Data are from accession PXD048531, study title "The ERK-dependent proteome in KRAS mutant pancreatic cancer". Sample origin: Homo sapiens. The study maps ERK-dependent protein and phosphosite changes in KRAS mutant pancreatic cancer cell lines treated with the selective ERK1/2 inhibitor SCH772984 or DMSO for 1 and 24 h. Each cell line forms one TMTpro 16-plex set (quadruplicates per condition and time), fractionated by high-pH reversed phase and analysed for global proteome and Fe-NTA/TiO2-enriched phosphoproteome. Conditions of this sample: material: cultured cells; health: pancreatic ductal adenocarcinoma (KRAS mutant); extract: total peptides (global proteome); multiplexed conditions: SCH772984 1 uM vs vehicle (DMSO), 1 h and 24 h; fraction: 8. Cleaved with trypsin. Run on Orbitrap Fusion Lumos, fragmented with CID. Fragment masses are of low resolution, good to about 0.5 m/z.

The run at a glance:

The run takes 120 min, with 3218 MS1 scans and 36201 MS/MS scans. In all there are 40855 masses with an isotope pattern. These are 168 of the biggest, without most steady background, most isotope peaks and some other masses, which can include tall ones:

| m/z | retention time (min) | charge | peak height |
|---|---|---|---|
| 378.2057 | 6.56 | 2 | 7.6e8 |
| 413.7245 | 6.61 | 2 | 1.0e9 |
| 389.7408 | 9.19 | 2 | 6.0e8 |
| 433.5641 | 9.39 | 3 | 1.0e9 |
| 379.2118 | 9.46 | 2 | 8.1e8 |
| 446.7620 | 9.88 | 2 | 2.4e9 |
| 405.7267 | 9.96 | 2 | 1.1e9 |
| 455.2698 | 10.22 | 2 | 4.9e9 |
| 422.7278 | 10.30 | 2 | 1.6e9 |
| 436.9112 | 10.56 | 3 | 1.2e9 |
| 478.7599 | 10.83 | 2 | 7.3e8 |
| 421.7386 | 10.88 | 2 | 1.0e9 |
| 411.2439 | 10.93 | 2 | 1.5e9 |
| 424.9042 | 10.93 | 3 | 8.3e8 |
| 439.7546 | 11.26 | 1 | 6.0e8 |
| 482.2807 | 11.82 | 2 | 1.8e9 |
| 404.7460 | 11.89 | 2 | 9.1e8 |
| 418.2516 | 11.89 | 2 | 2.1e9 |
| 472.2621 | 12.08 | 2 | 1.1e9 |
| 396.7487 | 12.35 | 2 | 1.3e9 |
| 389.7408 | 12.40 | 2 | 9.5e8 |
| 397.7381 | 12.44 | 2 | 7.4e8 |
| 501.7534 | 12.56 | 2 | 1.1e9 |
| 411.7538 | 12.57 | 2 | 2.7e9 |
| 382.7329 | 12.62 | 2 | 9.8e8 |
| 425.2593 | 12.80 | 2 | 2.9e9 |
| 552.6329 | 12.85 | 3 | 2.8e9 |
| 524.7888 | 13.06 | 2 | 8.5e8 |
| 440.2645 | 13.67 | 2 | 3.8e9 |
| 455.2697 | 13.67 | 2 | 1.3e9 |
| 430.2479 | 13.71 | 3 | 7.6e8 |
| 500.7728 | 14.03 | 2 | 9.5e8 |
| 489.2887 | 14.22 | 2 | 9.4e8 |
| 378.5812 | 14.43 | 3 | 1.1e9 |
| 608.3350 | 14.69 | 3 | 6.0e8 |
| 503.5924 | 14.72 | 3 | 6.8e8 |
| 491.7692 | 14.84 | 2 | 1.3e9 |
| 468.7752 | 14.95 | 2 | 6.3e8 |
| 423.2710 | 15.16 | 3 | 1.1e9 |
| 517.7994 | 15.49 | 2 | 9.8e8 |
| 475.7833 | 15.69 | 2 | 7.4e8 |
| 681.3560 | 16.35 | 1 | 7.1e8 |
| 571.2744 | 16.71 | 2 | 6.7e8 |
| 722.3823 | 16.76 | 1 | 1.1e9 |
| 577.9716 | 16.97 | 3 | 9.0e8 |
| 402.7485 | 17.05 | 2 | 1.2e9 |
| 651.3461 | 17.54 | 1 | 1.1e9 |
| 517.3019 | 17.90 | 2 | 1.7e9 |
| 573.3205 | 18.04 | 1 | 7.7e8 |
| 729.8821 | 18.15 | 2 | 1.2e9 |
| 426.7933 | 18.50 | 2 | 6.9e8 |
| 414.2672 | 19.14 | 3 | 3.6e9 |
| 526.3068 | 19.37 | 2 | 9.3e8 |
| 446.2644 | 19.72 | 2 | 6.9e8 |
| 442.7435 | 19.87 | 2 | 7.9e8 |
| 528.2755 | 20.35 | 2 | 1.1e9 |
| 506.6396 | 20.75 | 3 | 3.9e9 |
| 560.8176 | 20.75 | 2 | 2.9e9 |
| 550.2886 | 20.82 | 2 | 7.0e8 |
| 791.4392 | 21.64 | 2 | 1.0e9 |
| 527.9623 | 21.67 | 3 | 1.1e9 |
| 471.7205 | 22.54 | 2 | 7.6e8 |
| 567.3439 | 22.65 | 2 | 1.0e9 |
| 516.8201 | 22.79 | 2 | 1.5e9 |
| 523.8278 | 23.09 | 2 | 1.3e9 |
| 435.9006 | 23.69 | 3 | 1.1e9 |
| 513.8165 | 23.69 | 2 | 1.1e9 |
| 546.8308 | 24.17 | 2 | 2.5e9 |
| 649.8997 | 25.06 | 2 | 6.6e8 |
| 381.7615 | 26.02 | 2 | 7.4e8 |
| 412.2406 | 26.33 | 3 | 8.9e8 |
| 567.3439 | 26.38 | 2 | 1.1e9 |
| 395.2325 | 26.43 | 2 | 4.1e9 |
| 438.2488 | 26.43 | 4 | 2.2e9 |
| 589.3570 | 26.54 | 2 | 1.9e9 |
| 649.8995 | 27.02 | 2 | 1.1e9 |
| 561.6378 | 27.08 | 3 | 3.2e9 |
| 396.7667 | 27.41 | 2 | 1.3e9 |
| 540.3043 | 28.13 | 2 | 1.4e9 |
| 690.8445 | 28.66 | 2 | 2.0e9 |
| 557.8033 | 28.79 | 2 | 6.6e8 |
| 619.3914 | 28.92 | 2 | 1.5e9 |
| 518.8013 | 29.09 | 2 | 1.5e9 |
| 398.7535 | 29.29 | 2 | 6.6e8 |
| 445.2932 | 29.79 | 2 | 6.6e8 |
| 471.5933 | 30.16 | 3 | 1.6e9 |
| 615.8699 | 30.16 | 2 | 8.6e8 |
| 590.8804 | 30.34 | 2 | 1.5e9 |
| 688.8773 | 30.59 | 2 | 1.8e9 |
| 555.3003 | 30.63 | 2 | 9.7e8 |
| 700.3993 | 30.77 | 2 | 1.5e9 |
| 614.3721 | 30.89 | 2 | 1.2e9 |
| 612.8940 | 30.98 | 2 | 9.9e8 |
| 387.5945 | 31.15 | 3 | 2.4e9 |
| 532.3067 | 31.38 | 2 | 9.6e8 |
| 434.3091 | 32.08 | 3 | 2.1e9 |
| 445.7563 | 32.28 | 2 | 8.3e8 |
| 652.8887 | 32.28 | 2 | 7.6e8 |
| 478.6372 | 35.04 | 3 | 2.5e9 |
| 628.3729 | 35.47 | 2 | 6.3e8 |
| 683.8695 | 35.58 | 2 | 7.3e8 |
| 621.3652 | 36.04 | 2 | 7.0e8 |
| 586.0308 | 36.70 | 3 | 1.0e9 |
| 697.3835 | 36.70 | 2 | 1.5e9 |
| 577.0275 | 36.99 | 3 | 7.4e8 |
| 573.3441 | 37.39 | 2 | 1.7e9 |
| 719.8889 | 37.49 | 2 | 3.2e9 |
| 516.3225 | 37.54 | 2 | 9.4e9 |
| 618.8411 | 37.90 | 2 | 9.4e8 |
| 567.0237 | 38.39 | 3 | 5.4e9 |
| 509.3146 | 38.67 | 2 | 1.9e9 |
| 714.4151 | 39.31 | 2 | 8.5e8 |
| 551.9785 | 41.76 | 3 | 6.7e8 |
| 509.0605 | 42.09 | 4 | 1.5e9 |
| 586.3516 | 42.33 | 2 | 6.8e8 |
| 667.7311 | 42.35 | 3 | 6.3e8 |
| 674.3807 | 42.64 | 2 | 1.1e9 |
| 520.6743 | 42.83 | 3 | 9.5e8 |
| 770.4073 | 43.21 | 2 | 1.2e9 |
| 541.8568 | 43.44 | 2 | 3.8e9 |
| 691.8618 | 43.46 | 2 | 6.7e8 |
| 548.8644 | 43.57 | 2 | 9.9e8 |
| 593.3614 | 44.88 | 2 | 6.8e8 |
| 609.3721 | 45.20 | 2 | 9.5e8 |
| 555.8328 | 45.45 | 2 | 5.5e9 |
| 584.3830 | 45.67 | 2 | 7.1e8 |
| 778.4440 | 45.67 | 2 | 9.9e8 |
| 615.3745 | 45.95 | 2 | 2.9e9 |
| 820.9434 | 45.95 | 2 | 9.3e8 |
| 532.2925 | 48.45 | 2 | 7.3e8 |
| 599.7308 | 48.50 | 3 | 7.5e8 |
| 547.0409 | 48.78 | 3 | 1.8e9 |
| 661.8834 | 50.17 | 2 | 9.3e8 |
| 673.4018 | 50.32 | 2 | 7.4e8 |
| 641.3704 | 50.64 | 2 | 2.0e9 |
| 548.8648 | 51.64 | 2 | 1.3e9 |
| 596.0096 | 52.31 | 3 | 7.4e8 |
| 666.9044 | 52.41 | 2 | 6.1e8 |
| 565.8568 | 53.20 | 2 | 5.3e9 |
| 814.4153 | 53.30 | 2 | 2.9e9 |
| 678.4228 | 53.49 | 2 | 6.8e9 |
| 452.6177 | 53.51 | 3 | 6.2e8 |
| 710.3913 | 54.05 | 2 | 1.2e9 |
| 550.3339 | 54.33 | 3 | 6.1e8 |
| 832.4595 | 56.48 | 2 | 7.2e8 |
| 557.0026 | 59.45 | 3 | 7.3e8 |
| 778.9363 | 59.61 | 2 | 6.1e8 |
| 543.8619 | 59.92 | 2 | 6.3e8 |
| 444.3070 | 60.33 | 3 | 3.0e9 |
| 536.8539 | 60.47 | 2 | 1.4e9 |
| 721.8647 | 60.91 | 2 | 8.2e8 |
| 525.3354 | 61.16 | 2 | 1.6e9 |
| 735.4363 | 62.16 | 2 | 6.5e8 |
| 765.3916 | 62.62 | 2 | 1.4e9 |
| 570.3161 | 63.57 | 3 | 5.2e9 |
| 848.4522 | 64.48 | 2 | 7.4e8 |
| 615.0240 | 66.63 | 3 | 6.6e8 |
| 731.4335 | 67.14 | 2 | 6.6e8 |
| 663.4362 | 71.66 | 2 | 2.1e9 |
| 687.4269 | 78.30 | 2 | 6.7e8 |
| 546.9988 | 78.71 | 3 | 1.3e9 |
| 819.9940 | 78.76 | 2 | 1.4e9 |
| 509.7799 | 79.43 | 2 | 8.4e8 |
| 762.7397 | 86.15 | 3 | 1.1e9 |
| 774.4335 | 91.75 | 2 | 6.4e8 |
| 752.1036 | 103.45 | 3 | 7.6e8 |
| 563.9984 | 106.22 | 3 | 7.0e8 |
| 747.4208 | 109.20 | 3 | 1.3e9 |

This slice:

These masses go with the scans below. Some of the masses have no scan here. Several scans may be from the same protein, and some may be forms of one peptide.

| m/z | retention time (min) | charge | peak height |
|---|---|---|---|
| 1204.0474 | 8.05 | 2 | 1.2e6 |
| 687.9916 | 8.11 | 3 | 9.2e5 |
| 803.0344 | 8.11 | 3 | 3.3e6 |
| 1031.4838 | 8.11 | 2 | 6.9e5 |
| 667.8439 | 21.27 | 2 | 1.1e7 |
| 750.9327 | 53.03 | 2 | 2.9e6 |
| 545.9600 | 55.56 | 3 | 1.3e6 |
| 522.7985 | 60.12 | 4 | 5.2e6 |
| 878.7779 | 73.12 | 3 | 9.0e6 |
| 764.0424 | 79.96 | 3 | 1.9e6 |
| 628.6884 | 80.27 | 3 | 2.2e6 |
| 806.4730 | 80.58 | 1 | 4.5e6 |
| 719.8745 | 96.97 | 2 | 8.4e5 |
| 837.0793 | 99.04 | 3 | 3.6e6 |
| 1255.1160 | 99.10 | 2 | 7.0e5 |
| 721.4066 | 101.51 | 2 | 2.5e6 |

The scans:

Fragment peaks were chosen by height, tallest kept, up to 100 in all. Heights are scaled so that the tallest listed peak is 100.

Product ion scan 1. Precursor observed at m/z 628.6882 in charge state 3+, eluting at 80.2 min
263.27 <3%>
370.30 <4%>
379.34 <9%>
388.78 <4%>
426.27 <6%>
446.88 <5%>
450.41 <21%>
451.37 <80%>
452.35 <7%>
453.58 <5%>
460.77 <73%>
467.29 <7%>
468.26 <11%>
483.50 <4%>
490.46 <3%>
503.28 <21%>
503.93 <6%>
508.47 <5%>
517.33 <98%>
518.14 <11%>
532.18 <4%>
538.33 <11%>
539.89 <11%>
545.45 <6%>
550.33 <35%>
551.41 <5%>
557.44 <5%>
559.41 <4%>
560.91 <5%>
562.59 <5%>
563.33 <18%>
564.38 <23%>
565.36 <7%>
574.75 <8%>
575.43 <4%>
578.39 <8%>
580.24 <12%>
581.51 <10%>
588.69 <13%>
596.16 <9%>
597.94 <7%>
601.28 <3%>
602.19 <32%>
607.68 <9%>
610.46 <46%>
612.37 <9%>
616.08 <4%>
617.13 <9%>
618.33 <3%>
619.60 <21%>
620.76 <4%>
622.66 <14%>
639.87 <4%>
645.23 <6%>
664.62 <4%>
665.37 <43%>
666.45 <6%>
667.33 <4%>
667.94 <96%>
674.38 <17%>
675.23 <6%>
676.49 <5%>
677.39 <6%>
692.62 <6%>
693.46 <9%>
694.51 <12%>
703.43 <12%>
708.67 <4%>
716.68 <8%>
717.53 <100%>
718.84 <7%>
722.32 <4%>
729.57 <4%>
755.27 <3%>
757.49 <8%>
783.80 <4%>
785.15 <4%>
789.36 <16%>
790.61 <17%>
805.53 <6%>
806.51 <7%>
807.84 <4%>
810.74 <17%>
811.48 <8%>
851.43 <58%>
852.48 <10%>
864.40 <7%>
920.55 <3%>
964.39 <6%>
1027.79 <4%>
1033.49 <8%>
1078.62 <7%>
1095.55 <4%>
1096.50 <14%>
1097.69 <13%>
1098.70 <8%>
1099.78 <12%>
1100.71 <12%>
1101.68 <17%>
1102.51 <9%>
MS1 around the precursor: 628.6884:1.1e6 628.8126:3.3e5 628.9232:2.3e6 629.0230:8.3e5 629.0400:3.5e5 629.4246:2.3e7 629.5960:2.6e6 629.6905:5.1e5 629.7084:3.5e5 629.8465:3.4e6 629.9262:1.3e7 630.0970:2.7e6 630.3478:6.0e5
Call: (tmtpro)-DHSIYIWDVK(tmtpro) - 99%
Source protein: WD repeat-containing protein 62 (WDR62, O43379)
Fragment assignments:
717.53 → b9(2+)
517.33 → b6(2+)
667.94 → b8(2+)
451.37 → y1
460.77 → b5(2+)
851.43 → y4
610.46 → b7(2+)
665.37 → y3
550.33 → y2
564.38 → y6(2+)
622.66 → prec-18(3+)
852.48 → y4 iso1
379.34 → b4(2+)
757.49 → b4
1033.49 → b6
452.35 → y1 iso1
666.45 → y3 iso1
551.41 → y2 iso1
920.55 → b5

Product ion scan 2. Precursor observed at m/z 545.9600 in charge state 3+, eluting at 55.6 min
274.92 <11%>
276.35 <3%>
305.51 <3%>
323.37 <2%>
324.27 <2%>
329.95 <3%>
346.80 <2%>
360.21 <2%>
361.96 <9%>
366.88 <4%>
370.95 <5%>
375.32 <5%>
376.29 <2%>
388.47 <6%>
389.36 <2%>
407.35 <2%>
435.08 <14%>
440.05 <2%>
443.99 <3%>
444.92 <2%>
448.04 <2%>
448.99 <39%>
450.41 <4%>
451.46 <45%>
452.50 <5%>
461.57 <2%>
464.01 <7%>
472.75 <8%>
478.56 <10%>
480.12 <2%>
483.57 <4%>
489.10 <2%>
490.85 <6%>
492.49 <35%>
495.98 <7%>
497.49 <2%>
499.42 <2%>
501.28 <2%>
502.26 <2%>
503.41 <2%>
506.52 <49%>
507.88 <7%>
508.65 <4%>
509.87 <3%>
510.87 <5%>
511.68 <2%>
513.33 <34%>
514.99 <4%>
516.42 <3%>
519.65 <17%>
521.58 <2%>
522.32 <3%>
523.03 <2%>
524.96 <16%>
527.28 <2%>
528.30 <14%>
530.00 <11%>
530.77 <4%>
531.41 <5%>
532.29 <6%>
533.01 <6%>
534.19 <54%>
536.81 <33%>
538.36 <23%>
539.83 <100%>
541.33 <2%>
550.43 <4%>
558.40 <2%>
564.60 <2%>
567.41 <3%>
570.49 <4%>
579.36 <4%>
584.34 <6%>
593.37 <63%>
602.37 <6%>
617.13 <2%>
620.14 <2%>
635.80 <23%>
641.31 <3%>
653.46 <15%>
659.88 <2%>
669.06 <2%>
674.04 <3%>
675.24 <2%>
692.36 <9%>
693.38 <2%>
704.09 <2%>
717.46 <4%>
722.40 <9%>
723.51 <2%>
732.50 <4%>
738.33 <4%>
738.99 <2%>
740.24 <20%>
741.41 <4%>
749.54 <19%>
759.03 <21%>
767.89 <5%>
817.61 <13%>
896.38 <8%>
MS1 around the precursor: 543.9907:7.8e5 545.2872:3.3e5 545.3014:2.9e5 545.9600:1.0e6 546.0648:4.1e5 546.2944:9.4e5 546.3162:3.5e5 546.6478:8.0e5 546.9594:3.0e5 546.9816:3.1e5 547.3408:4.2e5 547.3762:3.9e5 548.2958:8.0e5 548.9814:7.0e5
Call: (tmtpro)-NLC(cam)GFSDSK(tmtpro) - 99%
Source protein: Nipped-B-like protein (NIPBL, Q6KC79)
Fragment assignments:
593.37 → b8(2+)
451.46 → y1
448.99 → b5(2+)
492.49 → b6(2+)
538.36 → y2
740.24 → y4
749.54 → b4
653.46 → y3
692.36 → b3
722.40 → y4-18
361.96 → y4-18(2+)
896.38 → b5
472.75 → y6(2+)
532.29 → b2
452.50 → y1 iso1
741.41 → y4 iso1
723.51 → y4-18 iso1
693.38 → b3 iso1

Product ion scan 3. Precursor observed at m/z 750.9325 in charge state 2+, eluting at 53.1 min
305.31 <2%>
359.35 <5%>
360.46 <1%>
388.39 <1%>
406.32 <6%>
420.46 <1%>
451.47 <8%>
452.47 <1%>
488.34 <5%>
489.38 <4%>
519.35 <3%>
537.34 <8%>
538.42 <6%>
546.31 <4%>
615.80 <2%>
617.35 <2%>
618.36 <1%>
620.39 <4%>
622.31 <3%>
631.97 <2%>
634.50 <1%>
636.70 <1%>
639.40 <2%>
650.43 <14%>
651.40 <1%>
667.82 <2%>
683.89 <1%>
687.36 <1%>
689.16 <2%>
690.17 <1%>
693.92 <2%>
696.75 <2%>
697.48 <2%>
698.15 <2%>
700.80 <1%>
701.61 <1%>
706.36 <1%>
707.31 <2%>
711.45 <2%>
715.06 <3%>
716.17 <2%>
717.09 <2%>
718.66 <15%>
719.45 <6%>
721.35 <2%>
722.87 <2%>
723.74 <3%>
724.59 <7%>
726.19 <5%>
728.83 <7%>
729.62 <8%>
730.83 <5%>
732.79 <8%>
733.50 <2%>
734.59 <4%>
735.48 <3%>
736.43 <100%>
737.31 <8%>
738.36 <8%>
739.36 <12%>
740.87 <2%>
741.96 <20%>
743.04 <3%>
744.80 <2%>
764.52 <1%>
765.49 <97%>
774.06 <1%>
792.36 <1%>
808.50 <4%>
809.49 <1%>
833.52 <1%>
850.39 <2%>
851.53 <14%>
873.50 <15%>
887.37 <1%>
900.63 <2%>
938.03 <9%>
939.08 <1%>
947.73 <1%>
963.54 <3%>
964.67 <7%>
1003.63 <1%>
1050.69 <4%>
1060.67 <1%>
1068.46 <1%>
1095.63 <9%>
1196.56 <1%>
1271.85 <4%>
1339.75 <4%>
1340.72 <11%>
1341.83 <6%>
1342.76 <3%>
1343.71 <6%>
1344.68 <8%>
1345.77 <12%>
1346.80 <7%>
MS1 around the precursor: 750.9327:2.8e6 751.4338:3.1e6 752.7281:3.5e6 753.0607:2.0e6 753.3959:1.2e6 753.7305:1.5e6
Call: (tmtpro)-TMIDPTSK(tmtpro) - 99%
Source protein: Beta-parvin (PARVB, Q9HBI1)
Fragment assignments:
736.43 → y4
765.49 → b4
741.96 → prec-18(2+)
851.53 → y5
650.43 → b3
1095.63 → y7
451.47 → y1
737.31 → y4 iso1
537.34 → b2
964.67 → y6
406.32 → b1
538.42 → y2
1050.69 → b7
963.54 → b6
519.35 → b2-18
639.40 → y3
651.40 → b3 iso1
452.47 → y1 iso1

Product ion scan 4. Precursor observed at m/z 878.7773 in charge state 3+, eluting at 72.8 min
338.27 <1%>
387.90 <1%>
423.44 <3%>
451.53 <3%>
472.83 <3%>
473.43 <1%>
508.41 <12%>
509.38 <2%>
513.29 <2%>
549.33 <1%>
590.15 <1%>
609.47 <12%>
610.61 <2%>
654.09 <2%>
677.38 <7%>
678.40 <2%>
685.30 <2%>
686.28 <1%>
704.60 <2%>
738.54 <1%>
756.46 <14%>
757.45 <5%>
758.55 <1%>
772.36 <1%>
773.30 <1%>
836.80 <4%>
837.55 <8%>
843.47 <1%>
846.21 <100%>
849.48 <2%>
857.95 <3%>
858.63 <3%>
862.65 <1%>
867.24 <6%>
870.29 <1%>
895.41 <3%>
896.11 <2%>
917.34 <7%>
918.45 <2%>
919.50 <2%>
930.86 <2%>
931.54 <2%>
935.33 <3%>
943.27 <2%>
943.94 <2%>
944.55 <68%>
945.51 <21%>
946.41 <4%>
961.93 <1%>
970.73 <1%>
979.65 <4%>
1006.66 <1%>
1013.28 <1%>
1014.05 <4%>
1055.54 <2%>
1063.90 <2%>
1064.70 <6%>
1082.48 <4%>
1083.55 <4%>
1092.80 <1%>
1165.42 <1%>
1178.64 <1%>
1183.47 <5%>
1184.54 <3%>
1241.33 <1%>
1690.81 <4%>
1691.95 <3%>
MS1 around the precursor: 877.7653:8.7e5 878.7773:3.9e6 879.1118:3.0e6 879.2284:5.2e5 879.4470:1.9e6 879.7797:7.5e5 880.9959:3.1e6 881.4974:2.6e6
Call: (tmtpro)-EDQPAVPGETQGDSYFTGK(tmtpro) - 99%
Source protein: WD repeat-containing protein 3 (WDR3, Q9UNX4)
Fragment assignments:
846.21 → y13(2+)
944.55 → b6
945.51 → b6 iso1
756.46 → y4
508.41 → y2
609.47 → y3
677.38 → b3
1083.55 → b18-18(2+)
979.65 → y16(2+)
1690.81 → y13
472.83 → b6(2+)
1691.95 → y13 iso1
895.41 → y14(2+)
858.63 → b14(2+)
919.50 → y5
509.38 → y2 iso1
678.40 → b3 iso1
610.61 → y3 iso1

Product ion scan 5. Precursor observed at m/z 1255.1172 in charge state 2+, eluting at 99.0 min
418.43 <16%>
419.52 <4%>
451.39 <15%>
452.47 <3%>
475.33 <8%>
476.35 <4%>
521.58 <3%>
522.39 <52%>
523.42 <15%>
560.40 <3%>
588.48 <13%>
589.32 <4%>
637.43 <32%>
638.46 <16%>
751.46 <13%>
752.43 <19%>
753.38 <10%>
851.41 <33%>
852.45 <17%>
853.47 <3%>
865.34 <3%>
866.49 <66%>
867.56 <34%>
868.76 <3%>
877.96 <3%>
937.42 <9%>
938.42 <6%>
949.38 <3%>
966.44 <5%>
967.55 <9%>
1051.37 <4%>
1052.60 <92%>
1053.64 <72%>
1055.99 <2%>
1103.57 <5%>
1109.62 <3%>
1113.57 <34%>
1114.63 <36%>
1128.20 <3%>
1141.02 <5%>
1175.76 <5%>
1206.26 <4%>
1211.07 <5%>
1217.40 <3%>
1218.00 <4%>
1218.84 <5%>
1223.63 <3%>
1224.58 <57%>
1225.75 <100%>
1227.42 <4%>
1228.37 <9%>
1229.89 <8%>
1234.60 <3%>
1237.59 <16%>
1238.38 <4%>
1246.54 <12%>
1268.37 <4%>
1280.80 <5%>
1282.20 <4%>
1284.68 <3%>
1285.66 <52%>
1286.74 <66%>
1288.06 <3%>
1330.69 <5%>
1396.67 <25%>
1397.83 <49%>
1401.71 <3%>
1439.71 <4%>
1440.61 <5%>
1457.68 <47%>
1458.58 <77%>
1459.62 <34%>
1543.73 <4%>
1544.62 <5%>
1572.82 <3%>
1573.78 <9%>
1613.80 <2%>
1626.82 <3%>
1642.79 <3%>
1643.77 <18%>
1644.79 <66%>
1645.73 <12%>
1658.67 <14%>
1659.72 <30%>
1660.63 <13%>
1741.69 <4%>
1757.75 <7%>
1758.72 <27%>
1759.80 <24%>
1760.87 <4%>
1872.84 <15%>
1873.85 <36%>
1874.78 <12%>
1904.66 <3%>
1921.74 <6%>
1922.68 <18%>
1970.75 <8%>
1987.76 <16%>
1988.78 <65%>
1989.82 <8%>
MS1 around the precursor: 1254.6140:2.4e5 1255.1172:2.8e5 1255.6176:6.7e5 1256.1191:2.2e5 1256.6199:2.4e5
Call: (tmtpro)-LGIYDADGDGDFDVDDAK(tmtpro) - 99%
Source protein: Aspartyl/asparaginyl beta-hydroxylase (ASPH, Q12797)
Fragment assignments:
1052.60 → b7
1053.64 → b7 iso1
866.49 → b5
1224.58 → b9
1285.66 → y9
522.39 → y2
1457.68 → y11
867.56 → b5 iso1
1113.57 → y7
851.41 → y5
637.43 → y3
1758.72 → y14
1396.67 → b11
1759.80 → y14 iso1
752.43 → y4
1643.77 → y13
852.45 → y5 iso1
1987.76 → b16
638.46 → y3 iso1
418.43 → b1
1872.84 → b15
523.42 → y2 iso1
451.39 → y1
1658.67 → b13
588.48 → b3
751.46 → b4
753.38 → y4 iso1
937.42 → b6
475.33 → b2
1757.75 → b14
938.42 → b6 iso1
1921.74 → y15
966.44 → y6
1440.61 → y11-17
1741.69 → y14-17
1439.71 → y11-18
419.52 → b1 iso1
1543.73 → b12
589.32 → b3 iso1
1572.82 → y12
452.47 → y1 iso1
1109.62 → b8
560.40 → a3

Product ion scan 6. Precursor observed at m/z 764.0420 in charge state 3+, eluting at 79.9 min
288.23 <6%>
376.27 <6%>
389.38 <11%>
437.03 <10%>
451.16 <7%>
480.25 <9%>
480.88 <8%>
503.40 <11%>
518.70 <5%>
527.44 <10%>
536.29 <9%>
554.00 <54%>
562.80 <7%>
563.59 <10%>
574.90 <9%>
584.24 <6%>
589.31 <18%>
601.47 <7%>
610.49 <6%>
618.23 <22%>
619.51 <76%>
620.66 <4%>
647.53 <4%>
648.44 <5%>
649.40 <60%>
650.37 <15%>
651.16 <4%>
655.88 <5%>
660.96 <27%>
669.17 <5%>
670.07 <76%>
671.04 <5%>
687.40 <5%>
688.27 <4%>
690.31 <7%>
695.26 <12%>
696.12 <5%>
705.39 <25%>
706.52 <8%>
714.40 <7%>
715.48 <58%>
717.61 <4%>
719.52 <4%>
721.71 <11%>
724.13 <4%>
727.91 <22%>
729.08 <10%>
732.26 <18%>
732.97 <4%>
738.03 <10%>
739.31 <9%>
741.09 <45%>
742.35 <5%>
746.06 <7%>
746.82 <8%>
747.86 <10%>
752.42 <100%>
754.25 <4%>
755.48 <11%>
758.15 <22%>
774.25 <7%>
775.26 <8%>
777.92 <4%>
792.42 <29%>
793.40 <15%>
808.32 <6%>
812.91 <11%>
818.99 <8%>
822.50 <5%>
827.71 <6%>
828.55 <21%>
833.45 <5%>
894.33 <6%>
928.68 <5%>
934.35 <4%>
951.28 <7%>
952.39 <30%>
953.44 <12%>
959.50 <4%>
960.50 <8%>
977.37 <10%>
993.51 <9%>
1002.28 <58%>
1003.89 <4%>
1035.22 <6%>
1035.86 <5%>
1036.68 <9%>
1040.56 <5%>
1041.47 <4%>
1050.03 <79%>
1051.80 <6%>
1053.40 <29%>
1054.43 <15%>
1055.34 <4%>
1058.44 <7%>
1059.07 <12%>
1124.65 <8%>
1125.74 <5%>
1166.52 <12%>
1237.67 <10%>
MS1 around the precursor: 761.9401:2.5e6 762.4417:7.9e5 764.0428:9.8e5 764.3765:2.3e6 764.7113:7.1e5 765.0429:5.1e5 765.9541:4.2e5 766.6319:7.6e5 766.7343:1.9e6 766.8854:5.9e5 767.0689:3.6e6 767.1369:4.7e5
Call: (tmtpro)-AC(cam)LPSGSFLTC(cam)SSDNTIR - 99%
Source protein: WD repeat-containing protein 62 (WDR62, O43379)
Fragment assignments:
670.07 → b10(2+)
619.51 → b9(2+)
649.40 → b3
1002.28 → b16(2+)
741.09 → b11-18(2+)
952.39 → y8
792.42 → y7
1053.40 → y9
660.96 → b10-18(2+)
705.39 → y6
758.15 → prec-18(3+)
618.23 → y5
650.37 → b3 iso1
1054.43 → y9 iso1
1166.52 → y10
953.44 → y8 iso1
389.38 → y3
503.40 → y4
1237.67 → b9
977.37 → b7
527.44 → y9(2+)
536.29 → b2
574.90 → y10-18(2+)
1124.65 → b8
706.52 → y6 iso1
288.23 → y2
376.27 → b1
687.40 → y6-18
1125.74 → b8 iso1
833.45 → b5
934.35 → y8-18
959.50 → b7-18

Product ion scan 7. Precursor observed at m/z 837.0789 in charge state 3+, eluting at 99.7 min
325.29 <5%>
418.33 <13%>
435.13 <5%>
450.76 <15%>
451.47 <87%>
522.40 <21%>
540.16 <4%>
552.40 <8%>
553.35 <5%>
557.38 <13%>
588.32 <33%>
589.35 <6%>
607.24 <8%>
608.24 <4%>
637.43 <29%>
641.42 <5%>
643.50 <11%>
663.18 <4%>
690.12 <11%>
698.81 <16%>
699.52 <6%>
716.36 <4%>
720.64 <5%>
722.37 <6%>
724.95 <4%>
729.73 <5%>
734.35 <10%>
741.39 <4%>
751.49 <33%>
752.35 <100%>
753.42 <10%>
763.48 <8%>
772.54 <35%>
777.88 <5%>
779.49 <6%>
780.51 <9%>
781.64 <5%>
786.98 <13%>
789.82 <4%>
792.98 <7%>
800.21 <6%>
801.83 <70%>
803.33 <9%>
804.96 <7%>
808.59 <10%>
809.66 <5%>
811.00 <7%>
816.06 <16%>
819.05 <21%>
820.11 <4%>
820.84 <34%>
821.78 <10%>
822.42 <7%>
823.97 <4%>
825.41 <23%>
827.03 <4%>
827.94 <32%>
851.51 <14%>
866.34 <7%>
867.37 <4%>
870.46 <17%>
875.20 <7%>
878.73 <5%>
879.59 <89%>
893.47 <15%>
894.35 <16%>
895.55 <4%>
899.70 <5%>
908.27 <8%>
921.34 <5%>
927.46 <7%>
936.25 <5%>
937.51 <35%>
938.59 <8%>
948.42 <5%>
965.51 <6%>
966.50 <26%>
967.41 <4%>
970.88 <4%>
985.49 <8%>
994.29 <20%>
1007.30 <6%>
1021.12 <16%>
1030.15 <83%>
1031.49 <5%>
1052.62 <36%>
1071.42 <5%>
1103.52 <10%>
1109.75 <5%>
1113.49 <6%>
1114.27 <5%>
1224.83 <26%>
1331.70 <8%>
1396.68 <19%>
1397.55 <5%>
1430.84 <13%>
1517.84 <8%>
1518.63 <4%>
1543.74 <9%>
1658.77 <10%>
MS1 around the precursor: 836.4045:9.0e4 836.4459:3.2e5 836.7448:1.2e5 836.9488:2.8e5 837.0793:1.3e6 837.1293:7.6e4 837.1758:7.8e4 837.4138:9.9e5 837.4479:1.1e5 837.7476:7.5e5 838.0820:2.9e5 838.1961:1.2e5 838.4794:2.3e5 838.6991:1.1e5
The same neutral mass as scan 5, at another charge. The peaks in common include that scan's b12, b13, y1, y2, y3, y4, y5 and y6.
Call: (tmtpro)-LGIYDADGDGDFDVDDAK(tmtpro) - 99%
Source protein: Aspartyl/asparaginyl beta-hydroxylase (ASPH, Q12797)
Fragment assignments:
752.35 → y4
879.59 → b14(2+)
451.47 → y1
1030.15 → b17(2+)
1052.62 → b7
772.54 → b12(2+)
937.51 → b6
820.84 → b13-18(2+)
588.32 → b3
751.49 → b4
637.43 → y3
966.50 → y6
522.40 → y2
994.29 → b16(2+)
1396.68 → b11
870.46 → b14-18(2+)
698.81 → b11(2+)
1021.12 → b17-18(2+)
851.51 → y5
786.98 → y12(2+)
418.33 → b1
557.38 → y7(2+)
643.50 → y9(2+)
690.12 → b11-18(2+)
734.35 → y4-18
1658.77 → b13
753.42 → y4 iso1
1543.74 → b12
763.48 → b12-18(2+)
985.49 → b16-18(2+)
938.59 → b6 iso1
822.42 → y13(2+)
589.35 → b3 iso1
1397.55 → b11 iso1
1109.75 → b8
777.88 → y12-18(2+)
641.42 → b10(2+)
967.41 → y6 iso1

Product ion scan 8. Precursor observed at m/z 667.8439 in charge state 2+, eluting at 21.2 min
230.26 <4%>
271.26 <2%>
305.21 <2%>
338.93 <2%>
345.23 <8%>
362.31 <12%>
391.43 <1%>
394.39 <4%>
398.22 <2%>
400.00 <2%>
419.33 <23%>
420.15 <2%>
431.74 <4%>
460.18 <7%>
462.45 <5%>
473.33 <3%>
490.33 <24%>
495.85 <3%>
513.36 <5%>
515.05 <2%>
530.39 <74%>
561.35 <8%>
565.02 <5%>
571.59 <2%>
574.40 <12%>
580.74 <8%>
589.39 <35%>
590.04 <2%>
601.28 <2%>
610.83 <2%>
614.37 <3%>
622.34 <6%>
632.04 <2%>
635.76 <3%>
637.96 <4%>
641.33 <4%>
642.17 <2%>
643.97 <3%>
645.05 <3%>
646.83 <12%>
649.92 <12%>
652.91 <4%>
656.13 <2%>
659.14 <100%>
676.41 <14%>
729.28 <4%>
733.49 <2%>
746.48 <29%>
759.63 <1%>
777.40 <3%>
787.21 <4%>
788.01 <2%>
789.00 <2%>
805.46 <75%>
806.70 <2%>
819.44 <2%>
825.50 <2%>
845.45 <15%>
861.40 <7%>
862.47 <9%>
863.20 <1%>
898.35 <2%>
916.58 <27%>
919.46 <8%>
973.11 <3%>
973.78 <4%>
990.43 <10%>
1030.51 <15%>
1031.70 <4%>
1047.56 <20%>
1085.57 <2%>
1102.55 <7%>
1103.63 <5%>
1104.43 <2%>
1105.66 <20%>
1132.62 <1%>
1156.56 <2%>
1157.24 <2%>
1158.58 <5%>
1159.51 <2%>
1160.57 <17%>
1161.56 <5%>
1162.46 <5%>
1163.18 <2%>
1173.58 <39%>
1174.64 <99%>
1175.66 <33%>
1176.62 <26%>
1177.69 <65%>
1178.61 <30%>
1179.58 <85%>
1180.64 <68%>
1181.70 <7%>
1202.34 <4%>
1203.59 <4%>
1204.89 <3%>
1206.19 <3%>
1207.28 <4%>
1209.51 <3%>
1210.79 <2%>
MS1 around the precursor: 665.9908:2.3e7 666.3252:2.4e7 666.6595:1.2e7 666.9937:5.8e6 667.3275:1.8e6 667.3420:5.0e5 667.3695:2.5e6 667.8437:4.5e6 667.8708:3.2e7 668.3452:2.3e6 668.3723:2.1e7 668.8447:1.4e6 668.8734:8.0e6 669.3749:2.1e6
Call: (tmtpro)-NPC(cam)GQEGLR - 99%
Source protein: F-box only protein 27 (FBXO27, Q8NI29)
Fragment assignments:
659.14 → prec-18(2+)
916.58 → y8
419.33 → b1
1047.56 → b7
1160.57 → b8
1030.51 → b7-17
676.41 → b3
990.43 → b6
345.23 → y3
861.40 → b5
1161.56 → b8 iso1
1031.70 → b7-17 iso1
641.33 → y6-18
819.44 → y7
420.15 → b1 iso1

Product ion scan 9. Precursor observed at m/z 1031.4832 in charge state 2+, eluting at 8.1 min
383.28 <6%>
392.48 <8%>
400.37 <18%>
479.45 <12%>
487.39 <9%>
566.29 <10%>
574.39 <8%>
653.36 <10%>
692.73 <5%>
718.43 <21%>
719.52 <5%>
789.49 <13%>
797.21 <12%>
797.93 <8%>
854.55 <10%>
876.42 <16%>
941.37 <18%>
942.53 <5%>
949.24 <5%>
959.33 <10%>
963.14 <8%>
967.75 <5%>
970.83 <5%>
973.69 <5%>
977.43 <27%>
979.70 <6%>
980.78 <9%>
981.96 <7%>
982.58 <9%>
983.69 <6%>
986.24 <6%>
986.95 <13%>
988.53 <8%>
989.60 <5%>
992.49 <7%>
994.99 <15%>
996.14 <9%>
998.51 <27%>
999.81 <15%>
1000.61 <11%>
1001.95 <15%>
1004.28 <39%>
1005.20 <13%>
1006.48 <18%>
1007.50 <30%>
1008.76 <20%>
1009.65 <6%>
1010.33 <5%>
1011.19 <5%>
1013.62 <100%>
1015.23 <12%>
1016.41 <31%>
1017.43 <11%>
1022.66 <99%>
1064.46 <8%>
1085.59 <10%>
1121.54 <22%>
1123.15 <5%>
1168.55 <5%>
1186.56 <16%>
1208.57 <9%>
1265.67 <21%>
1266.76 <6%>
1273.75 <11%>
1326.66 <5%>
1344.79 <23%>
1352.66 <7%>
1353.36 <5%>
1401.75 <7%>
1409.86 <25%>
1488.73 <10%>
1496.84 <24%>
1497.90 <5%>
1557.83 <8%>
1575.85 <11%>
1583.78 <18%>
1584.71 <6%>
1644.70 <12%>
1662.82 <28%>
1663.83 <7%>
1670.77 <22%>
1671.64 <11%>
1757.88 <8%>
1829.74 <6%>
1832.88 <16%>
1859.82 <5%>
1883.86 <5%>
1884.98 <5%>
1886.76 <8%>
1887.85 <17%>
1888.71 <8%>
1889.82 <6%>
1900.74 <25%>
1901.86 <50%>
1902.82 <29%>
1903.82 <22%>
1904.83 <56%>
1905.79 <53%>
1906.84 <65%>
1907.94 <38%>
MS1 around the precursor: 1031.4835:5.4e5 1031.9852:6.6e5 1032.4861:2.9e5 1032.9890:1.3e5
Call: (tmtpro)-SSSSGSGSGSTSAGSSSPGAR - 99%
Source protein: Aspartyl/asparaginyl beta-hydroxylase (ASPH, Q12797)
Fragment assignments:
1022.66 → prec-18(2+)
1662.82 → b17
977.43 → y11
998.51 → b9
1409.86 → y17
1496.84 → y18
1344.79 → b13
1670.77 → y20
1121.54 → y13
1265.67 → y15
718.43 → y8
400.37 → y4
941.37 → b8
1583.78 → y19
1887.85 → b20
876.42 → y10
1186.56 → b11
789.49 → y9
1644.70 → b17-18
479.45 → b2
1273.75 → b12
1671.64 → y20 iso1
1575.85 → b16
566.29 → b3
1085.59 → b10
854.55 → b7
1488.73 → b15
653.36 → b4
487.39 → y5
1208.57 → y14
1557.83 → b16-18
1888.71 → b20 iso1
1064.46 → y12
392.48 → b1
574.39 → y6
1401.75 → b14
1352.66 → y16
1663.83 → b17 iso1
1266.76 → y15 iso1
1584.71 → y19 iso1
383.28 → y4-17
719.52 → y8 iso1
1497.90 → y18 iso1
1168.55 → b11-18
942.53 → b8 iso1
1326.66 → b13-18

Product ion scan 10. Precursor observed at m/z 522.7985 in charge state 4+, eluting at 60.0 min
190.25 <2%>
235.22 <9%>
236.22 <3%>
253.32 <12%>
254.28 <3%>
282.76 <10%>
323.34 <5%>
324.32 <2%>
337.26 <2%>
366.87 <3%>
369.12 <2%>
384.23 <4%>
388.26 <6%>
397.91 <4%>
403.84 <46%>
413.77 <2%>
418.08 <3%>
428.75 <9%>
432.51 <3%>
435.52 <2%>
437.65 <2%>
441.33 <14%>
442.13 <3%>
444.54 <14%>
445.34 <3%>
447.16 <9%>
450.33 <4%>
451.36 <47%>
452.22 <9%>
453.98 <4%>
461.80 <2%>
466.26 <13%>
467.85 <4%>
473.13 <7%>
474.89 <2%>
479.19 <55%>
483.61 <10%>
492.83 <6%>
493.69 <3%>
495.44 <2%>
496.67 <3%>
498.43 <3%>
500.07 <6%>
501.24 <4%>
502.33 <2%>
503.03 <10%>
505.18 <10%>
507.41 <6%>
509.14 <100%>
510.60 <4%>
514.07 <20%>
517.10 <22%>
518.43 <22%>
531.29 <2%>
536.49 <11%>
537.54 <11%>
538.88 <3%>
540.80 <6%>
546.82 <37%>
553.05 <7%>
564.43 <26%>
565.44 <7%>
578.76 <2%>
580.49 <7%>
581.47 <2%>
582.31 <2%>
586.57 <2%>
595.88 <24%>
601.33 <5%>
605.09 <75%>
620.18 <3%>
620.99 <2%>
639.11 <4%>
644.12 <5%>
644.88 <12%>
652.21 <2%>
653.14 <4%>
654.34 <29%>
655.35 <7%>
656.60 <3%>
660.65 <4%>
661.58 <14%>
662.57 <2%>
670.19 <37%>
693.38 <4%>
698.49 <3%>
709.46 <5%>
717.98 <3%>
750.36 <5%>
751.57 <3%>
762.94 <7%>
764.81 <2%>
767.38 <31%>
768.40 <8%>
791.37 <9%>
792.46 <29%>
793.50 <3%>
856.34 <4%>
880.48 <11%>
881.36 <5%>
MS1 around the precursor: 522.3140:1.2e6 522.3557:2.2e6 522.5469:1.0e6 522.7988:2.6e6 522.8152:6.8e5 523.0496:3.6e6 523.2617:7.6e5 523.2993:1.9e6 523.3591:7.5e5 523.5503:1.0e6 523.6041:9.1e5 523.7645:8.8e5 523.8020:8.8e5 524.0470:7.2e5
Call: (tmtpro)-SFDLIHSPHGELK(tmtpro) - 99%
Source protein: WD repeat-containing protein 3 (WDR3, Q9UNX4)
Fragment assignments:
509.14 → b6(2+) or b11(3+)
605.09 → y8(2+)
479.19 → y10(3+)
451.36 → y1
403.84 → y8(3+)
546.82 → b12(3+)
670.19 → b9(2+)
767.38 → b4
654.34 → b3
564.43 → y2
595.88 → y8-18(2+)
518.43 → prec-18(4+)
661.58 → y9(2+)
444.54 → y5(2+)
466.26 → b10(3+)
536.49 → y7(2+)
880.48 → b5
282.76 → y2(2+)
452.22 → y1 iso1
447.16 → b9(3+)
768.40 → b4 iso1
565.44 → y2 iso1
655.35 → b3 iso1
492.83 → y6(2+)
881.36 → b5 iso1
693.38 → y3

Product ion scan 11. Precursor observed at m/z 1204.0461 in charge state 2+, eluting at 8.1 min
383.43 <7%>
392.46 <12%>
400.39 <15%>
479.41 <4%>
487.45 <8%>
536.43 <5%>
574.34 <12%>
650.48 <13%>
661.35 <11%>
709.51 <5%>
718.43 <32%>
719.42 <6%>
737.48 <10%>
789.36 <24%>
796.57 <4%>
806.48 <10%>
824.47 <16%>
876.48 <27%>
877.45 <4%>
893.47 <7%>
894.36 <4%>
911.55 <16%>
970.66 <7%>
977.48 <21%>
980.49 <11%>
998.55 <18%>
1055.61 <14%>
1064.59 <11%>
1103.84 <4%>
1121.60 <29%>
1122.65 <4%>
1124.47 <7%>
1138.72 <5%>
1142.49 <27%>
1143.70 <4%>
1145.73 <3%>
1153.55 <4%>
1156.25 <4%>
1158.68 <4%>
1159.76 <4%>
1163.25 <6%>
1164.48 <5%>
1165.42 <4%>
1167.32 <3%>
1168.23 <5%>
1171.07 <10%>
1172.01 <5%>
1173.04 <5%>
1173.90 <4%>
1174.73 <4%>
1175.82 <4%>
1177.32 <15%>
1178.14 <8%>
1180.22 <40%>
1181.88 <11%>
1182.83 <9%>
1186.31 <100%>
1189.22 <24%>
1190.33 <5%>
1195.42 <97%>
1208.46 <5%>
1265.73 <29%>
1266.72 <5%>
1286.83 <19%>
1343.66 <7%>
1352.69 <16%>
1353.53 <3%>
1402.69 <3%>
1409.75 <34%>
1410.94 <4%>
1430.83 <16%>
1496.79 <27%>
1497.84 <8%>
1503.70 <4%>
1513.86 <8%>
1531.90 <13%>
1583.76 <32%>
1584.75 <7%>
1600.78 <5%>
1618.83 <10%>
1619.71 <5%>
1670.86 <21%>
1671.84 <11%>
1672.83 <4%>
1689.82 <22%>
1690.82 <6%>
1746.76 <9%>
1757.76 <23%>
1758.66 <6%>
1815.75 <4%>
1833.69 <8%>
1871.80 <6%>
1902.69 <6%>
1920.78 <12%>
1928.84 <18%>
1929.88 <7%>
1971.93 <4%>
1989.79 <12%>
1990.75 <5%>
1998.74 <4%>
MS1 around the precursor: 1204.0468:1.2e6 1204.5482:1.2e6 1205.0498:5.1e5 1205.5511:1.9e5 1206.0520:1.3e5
Relative to scan 9, the neutral mass is about 345.13 Da heavier. Recurring here: scan 9's y12, y13, y15, y16, y17, y18, y19 and y20. Moved by the same mass: scan 9's b3 to 911.55 (b7 here), b4 to 998.55 (b8 here), b9 to 1343.66 (b13 here), b10 to 1430.83 (b14 here), b11 to 1531.90 (b15 here).
Call: (tmtpro)-SSGNSSSSGSGSGSTSAGSSSPGAR - 99%
Source protein: Aspartyl/asparaginyl beta-hydroxylase (ASPH, Q12797)
Fragment assignments:
1195.42 → prec-18(2+)
1409.75 → y17
1583.76 → y19
718.43 → y8
1121.60 → y13
1265.73 → y15
1496.79 → y18
1142.49 → b10
876.48 → y10
789.36 → y9
1757.76 → y21
1689.82 → b17
977.48 → y11
1670.86 → y20
1928.84 → y23
998.55 → b8
824.47 → b6
911.55 → b7
1430.83 → b14
1352.69 → y16
400.39 → y4
1055.61 → b9
1531.90 → b15
650.48 → b4
1920.78 → b20
574.34 → y6
392.46 → b1
661.35 → y7
980.49 → b8-18
1064.59 → y12
806.48 → b6-18
737.48 → b5
1618.83 → b16
1746.76 → b18
487.45 → y5
1513.86 → b15-18
1497.84 → y18 iso1
1584.75 → y19 iso1
893.47 → b7-18
970.66 → a8
1929.88 → y23 iso1
1343.66 → b13
1758.66 → y21 iso1
1871.80 → y22
1690.82 → b17 iso1
1619.71 → b16 iso1
709.51 → a5
1600.78 → b16-18
536.43 → b3
1266.72 → y15 iso1
1410.94 → y17 iso1
479.41 → b2
796.57 → a6
894.36 → b7-18 iso1
877.45 → y10 iso1
1122.65 → y13 iso1
1402.69 → a14
1353.53 → y16 iso1

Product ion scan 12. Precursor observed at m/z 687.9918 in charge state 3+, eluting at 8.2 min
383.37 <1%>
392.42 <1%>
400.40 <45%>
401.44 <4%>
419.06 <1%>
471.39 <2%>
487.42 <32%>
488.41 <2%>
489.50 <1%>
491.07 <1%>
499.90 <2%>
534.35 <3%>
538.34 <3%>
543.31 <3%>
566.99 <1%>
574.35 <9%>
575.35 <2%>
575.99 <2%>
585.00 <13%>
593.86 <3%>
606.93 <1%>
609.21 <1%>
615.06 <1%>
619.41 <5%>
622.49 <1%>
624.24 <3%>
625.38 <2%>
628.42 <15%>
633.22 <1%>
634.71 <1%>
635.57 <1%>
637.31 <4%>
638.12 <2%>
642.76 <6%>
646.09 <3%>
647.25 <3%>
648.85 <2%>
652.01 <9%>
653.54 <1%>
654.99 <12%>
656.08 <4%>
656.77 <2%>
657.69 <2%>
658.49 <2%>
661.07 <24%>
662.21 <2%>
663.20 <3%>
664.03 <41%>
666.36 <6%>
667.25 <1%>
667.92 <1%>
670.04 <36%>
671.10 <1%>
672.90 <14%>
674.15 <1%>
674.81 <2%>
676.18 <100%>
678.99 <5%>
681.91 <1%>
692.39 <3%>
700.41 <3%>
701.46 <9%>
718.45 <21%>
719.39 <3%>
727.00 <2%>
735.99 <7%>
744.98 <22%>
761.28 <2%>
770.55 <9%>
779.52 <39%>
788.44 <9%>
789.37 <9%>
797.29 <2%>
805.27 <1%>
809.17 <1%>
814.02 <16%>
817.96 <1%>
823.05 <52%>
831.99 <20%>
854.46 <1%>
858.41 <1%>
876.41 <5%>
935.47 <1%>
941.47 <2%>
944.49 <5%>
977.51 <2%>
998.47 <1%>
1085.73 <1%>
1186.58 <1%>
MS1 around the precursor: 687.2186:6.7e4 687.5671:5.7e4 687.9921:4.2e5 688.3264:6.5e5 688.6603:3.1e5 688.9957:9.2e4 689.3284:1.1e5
The same neutral mass as scan 9, at another charge and at about the same time. The peaks in common include scan 9's b8, y4, y5, y6, y8 and y10.
Call: (tmtpro)-SSSSGSGSGSTSAGSSSPGAR - 99%
Source protein: Aspartyl/asparaginyl beta-hydroxylase (ASPH, Q12797)
Fragment assignments:
823.05 → b17-18(2+)
400.40 → y4
664.03 → b13-18(2+)
779.52 → b16-18(2+) or b6-18
487.42 → y5
744.98 → b15(2+)
718.45 → y8
831.99 → b17(2+)
628.42 → b12-18(2+)
672.90 → b13(2+)
585.00 → b11-18(2+)
701.46 → b14(2+) or y8-17
574.35 → y6
788.44 → b16(2+)
735.99 → b15-18(2+)
876.41 → y10
944.49 → b20(2+)
637.31 → b12(2+)
401.44 → y4 iso1
538.34 → a3
543.31 → b10(2+)
719.39 → y8 iso1
534.35 → b10-18(2+)
593.86 → b11(2+)
700.41 → y8-18
488.41 → y5 iso1
941.47 → b8
575.35 → y6 iso1

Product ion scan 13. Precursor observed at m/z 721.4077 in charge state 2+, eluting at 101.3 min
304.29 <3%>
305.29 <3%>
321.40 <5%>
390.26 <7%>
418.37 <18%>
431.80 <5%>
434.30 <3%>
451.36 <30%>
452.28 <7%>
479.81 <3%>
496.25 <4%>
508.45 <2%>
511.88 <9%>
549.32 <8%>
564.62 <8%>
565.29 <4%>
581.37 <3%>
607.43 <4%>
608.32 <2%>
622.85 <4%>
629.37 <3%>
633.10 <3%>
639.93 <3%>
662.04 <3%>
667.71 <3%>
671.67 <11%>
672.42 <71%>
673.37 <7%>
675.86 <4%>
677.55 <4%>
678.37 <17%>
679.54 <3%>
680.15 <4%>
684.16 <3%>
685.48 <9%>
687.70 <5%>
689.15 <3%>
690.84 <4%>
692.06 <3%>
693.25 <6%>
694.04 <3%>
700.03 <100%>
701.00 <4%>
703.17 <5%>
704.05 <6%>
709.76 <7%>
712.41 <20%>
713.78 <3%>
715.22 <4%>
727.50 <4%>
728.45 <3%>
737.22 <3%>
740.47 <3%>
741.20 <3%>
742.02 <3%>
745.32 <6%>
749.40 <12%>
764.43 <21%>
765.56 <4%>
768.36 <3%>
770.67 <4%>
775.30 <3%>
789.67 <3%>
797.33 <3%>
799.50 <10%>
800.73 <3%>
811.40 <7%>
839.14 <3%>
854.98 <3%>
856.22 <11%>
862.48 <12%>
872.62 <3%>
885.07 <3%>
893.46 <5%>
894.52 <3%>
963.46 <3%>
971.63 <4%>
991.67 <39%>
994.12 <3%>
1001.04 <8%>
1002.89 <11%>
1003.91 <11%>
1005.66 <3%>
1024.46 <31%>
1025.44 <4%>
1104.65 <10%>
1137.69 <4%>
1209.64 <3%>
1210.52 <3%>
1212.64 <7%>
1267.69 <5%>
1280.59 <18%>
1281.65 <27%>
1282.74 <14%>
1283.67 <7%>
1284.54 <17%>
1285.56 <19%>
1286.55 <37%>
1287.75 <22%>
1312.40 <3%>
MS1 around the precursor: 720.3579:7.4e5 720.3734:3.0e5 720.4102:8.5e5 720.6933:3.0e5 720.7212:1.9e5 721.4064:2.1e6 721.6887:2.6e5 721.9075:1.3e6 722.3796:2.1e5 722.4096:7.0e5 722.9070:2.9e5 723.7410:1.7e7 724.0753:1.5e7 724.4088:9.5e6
Call: (tmtpro)-IMEAIELYR - 99%
Source protein: WD repeat-containing protein 3 (WDR3, Q9UNX4)
Fragment assignments:
991.67 → b6
1024.46 → y8
451.36 → y3
764.43 → y6
712.41 → prec-18(2+)
418.37 → b1
678.37 → b3
862.48 → b5
749.40 → b4
1104.65 → b7
549.32 → b2
452.28 → y3 iso1
390.26 → a1
893.46 → y7
1267.69 → b8
1025.44 → y8 iso1
765.56 → y6 iso1
679.54 → b3 iso1
894.52 → y7 iso1

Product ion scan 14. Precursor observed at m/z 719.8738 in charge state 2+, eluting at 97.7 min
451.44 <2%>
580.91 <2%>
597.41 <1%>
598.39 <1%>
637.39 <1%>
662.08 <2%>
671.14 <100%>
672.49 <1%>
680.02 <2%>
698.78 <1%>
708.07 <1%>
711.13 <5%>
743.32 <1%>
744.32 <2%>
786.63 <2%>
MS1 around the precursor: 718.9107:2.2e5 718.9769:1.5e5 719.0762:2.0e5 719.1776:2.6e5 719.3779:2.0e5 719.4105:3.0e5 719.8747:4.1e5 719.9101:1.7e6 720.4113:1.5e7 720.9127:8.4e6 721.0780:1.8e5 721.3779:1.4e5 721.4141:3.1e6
Call: (tmtpro)-ALEAELNDLM(ox) - 60%
Source protein: RNA polymerase II subunit A C-terminal domain phosphatase (CTDP1, Q9Y5B0), if the peptide is right
Fragment assignments:
711.13 → prec-18(2+)

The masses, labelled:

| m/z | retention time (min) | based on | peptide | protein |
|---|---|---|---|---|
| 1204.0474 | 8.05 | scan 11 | (tmtpro)-SSGNSSSSGSGSGSTSAGSSSPGAR | ASPH |
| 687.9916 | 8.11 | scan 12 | (tmtpro)-SSSSGSGSGSTSAGSSSPGAR | ASPH |
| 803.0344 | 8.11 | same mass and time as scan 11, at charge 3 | (tmtpro)-SSGNSSSSGSGSGSTSAGSSSPGAR | ASPH |
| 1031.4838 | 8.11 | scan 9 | (tmtpro)-SSSSGSGSGSTSAGSSSPGAR | ASPH |
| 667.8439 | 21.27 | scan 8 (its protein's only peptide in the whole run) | (tmtpro)-NPC(cam)GQEGLR | FBXO27 (rests on one peptide) |
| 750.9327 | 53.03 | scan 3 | (tmtpro)-TMIDPTSK(tmtpro) | PARVB |
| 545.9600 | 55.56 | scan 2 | (tmtpro)-NLC(cam)GFSDSK(tmtpro) | NIPBL |
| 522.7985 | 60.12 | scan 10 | (tmtpro)-SFDLIHSPHGELK(tmtpro) | WDR3 |
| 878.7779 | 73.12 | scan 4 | (tmtpro)-EDQPAVPGETQGDSYFTGK(tmtpro) | WDR3 |
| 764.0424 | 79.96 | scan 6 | (tmtpro)-AC(cam)LPSGSFLTC(cam)SSDNTIR | WDR62 |
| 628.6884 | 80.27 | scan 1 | (tmtpro)-DHSIYIWDVK(tmtpro) | WDR62 |
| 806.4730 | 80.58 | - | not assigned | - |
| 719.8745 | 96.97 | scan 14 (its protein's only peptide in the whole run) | (tmtpro)-ALEAELNDLM(ox) (uncertain) | CTDP1, if the peptide is right (rests on one peptide) |
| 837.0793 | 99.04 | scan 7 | (tmtpro)-LGIYDADGDGDFDVDDAK(tmtpro) | ASPH |
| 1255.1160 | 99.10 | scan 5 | (tmtpro)-LGIYDADGDGDFDVDDAK(tmtpro) | ASPH |
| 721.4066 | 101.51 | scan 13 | (tmtpro)-IMEAIELYR | WDR3 |

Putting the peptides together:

- Scans 1 and 6: 2 peptides of WD repeat-containing protein 62 (WDR62, O43379). These scans cover residues 380-389 and 421-438 of its 1518 residues.
- Scans 4, 10 and 13: 3 peptides of WD repeat-containing protein 3 (WDR3, Q9UNX4). These scans cover residues 367-379, 730-748 and 760-768 of its 943 residues.
- Scans 5, 7, 9, 11 and 12: 3 peptides of Aspartyl/asparaginyl beta-hydroxylase (ASPH, Q12797). These scans cover residues 9-33 and 87-104 of its 758 residues.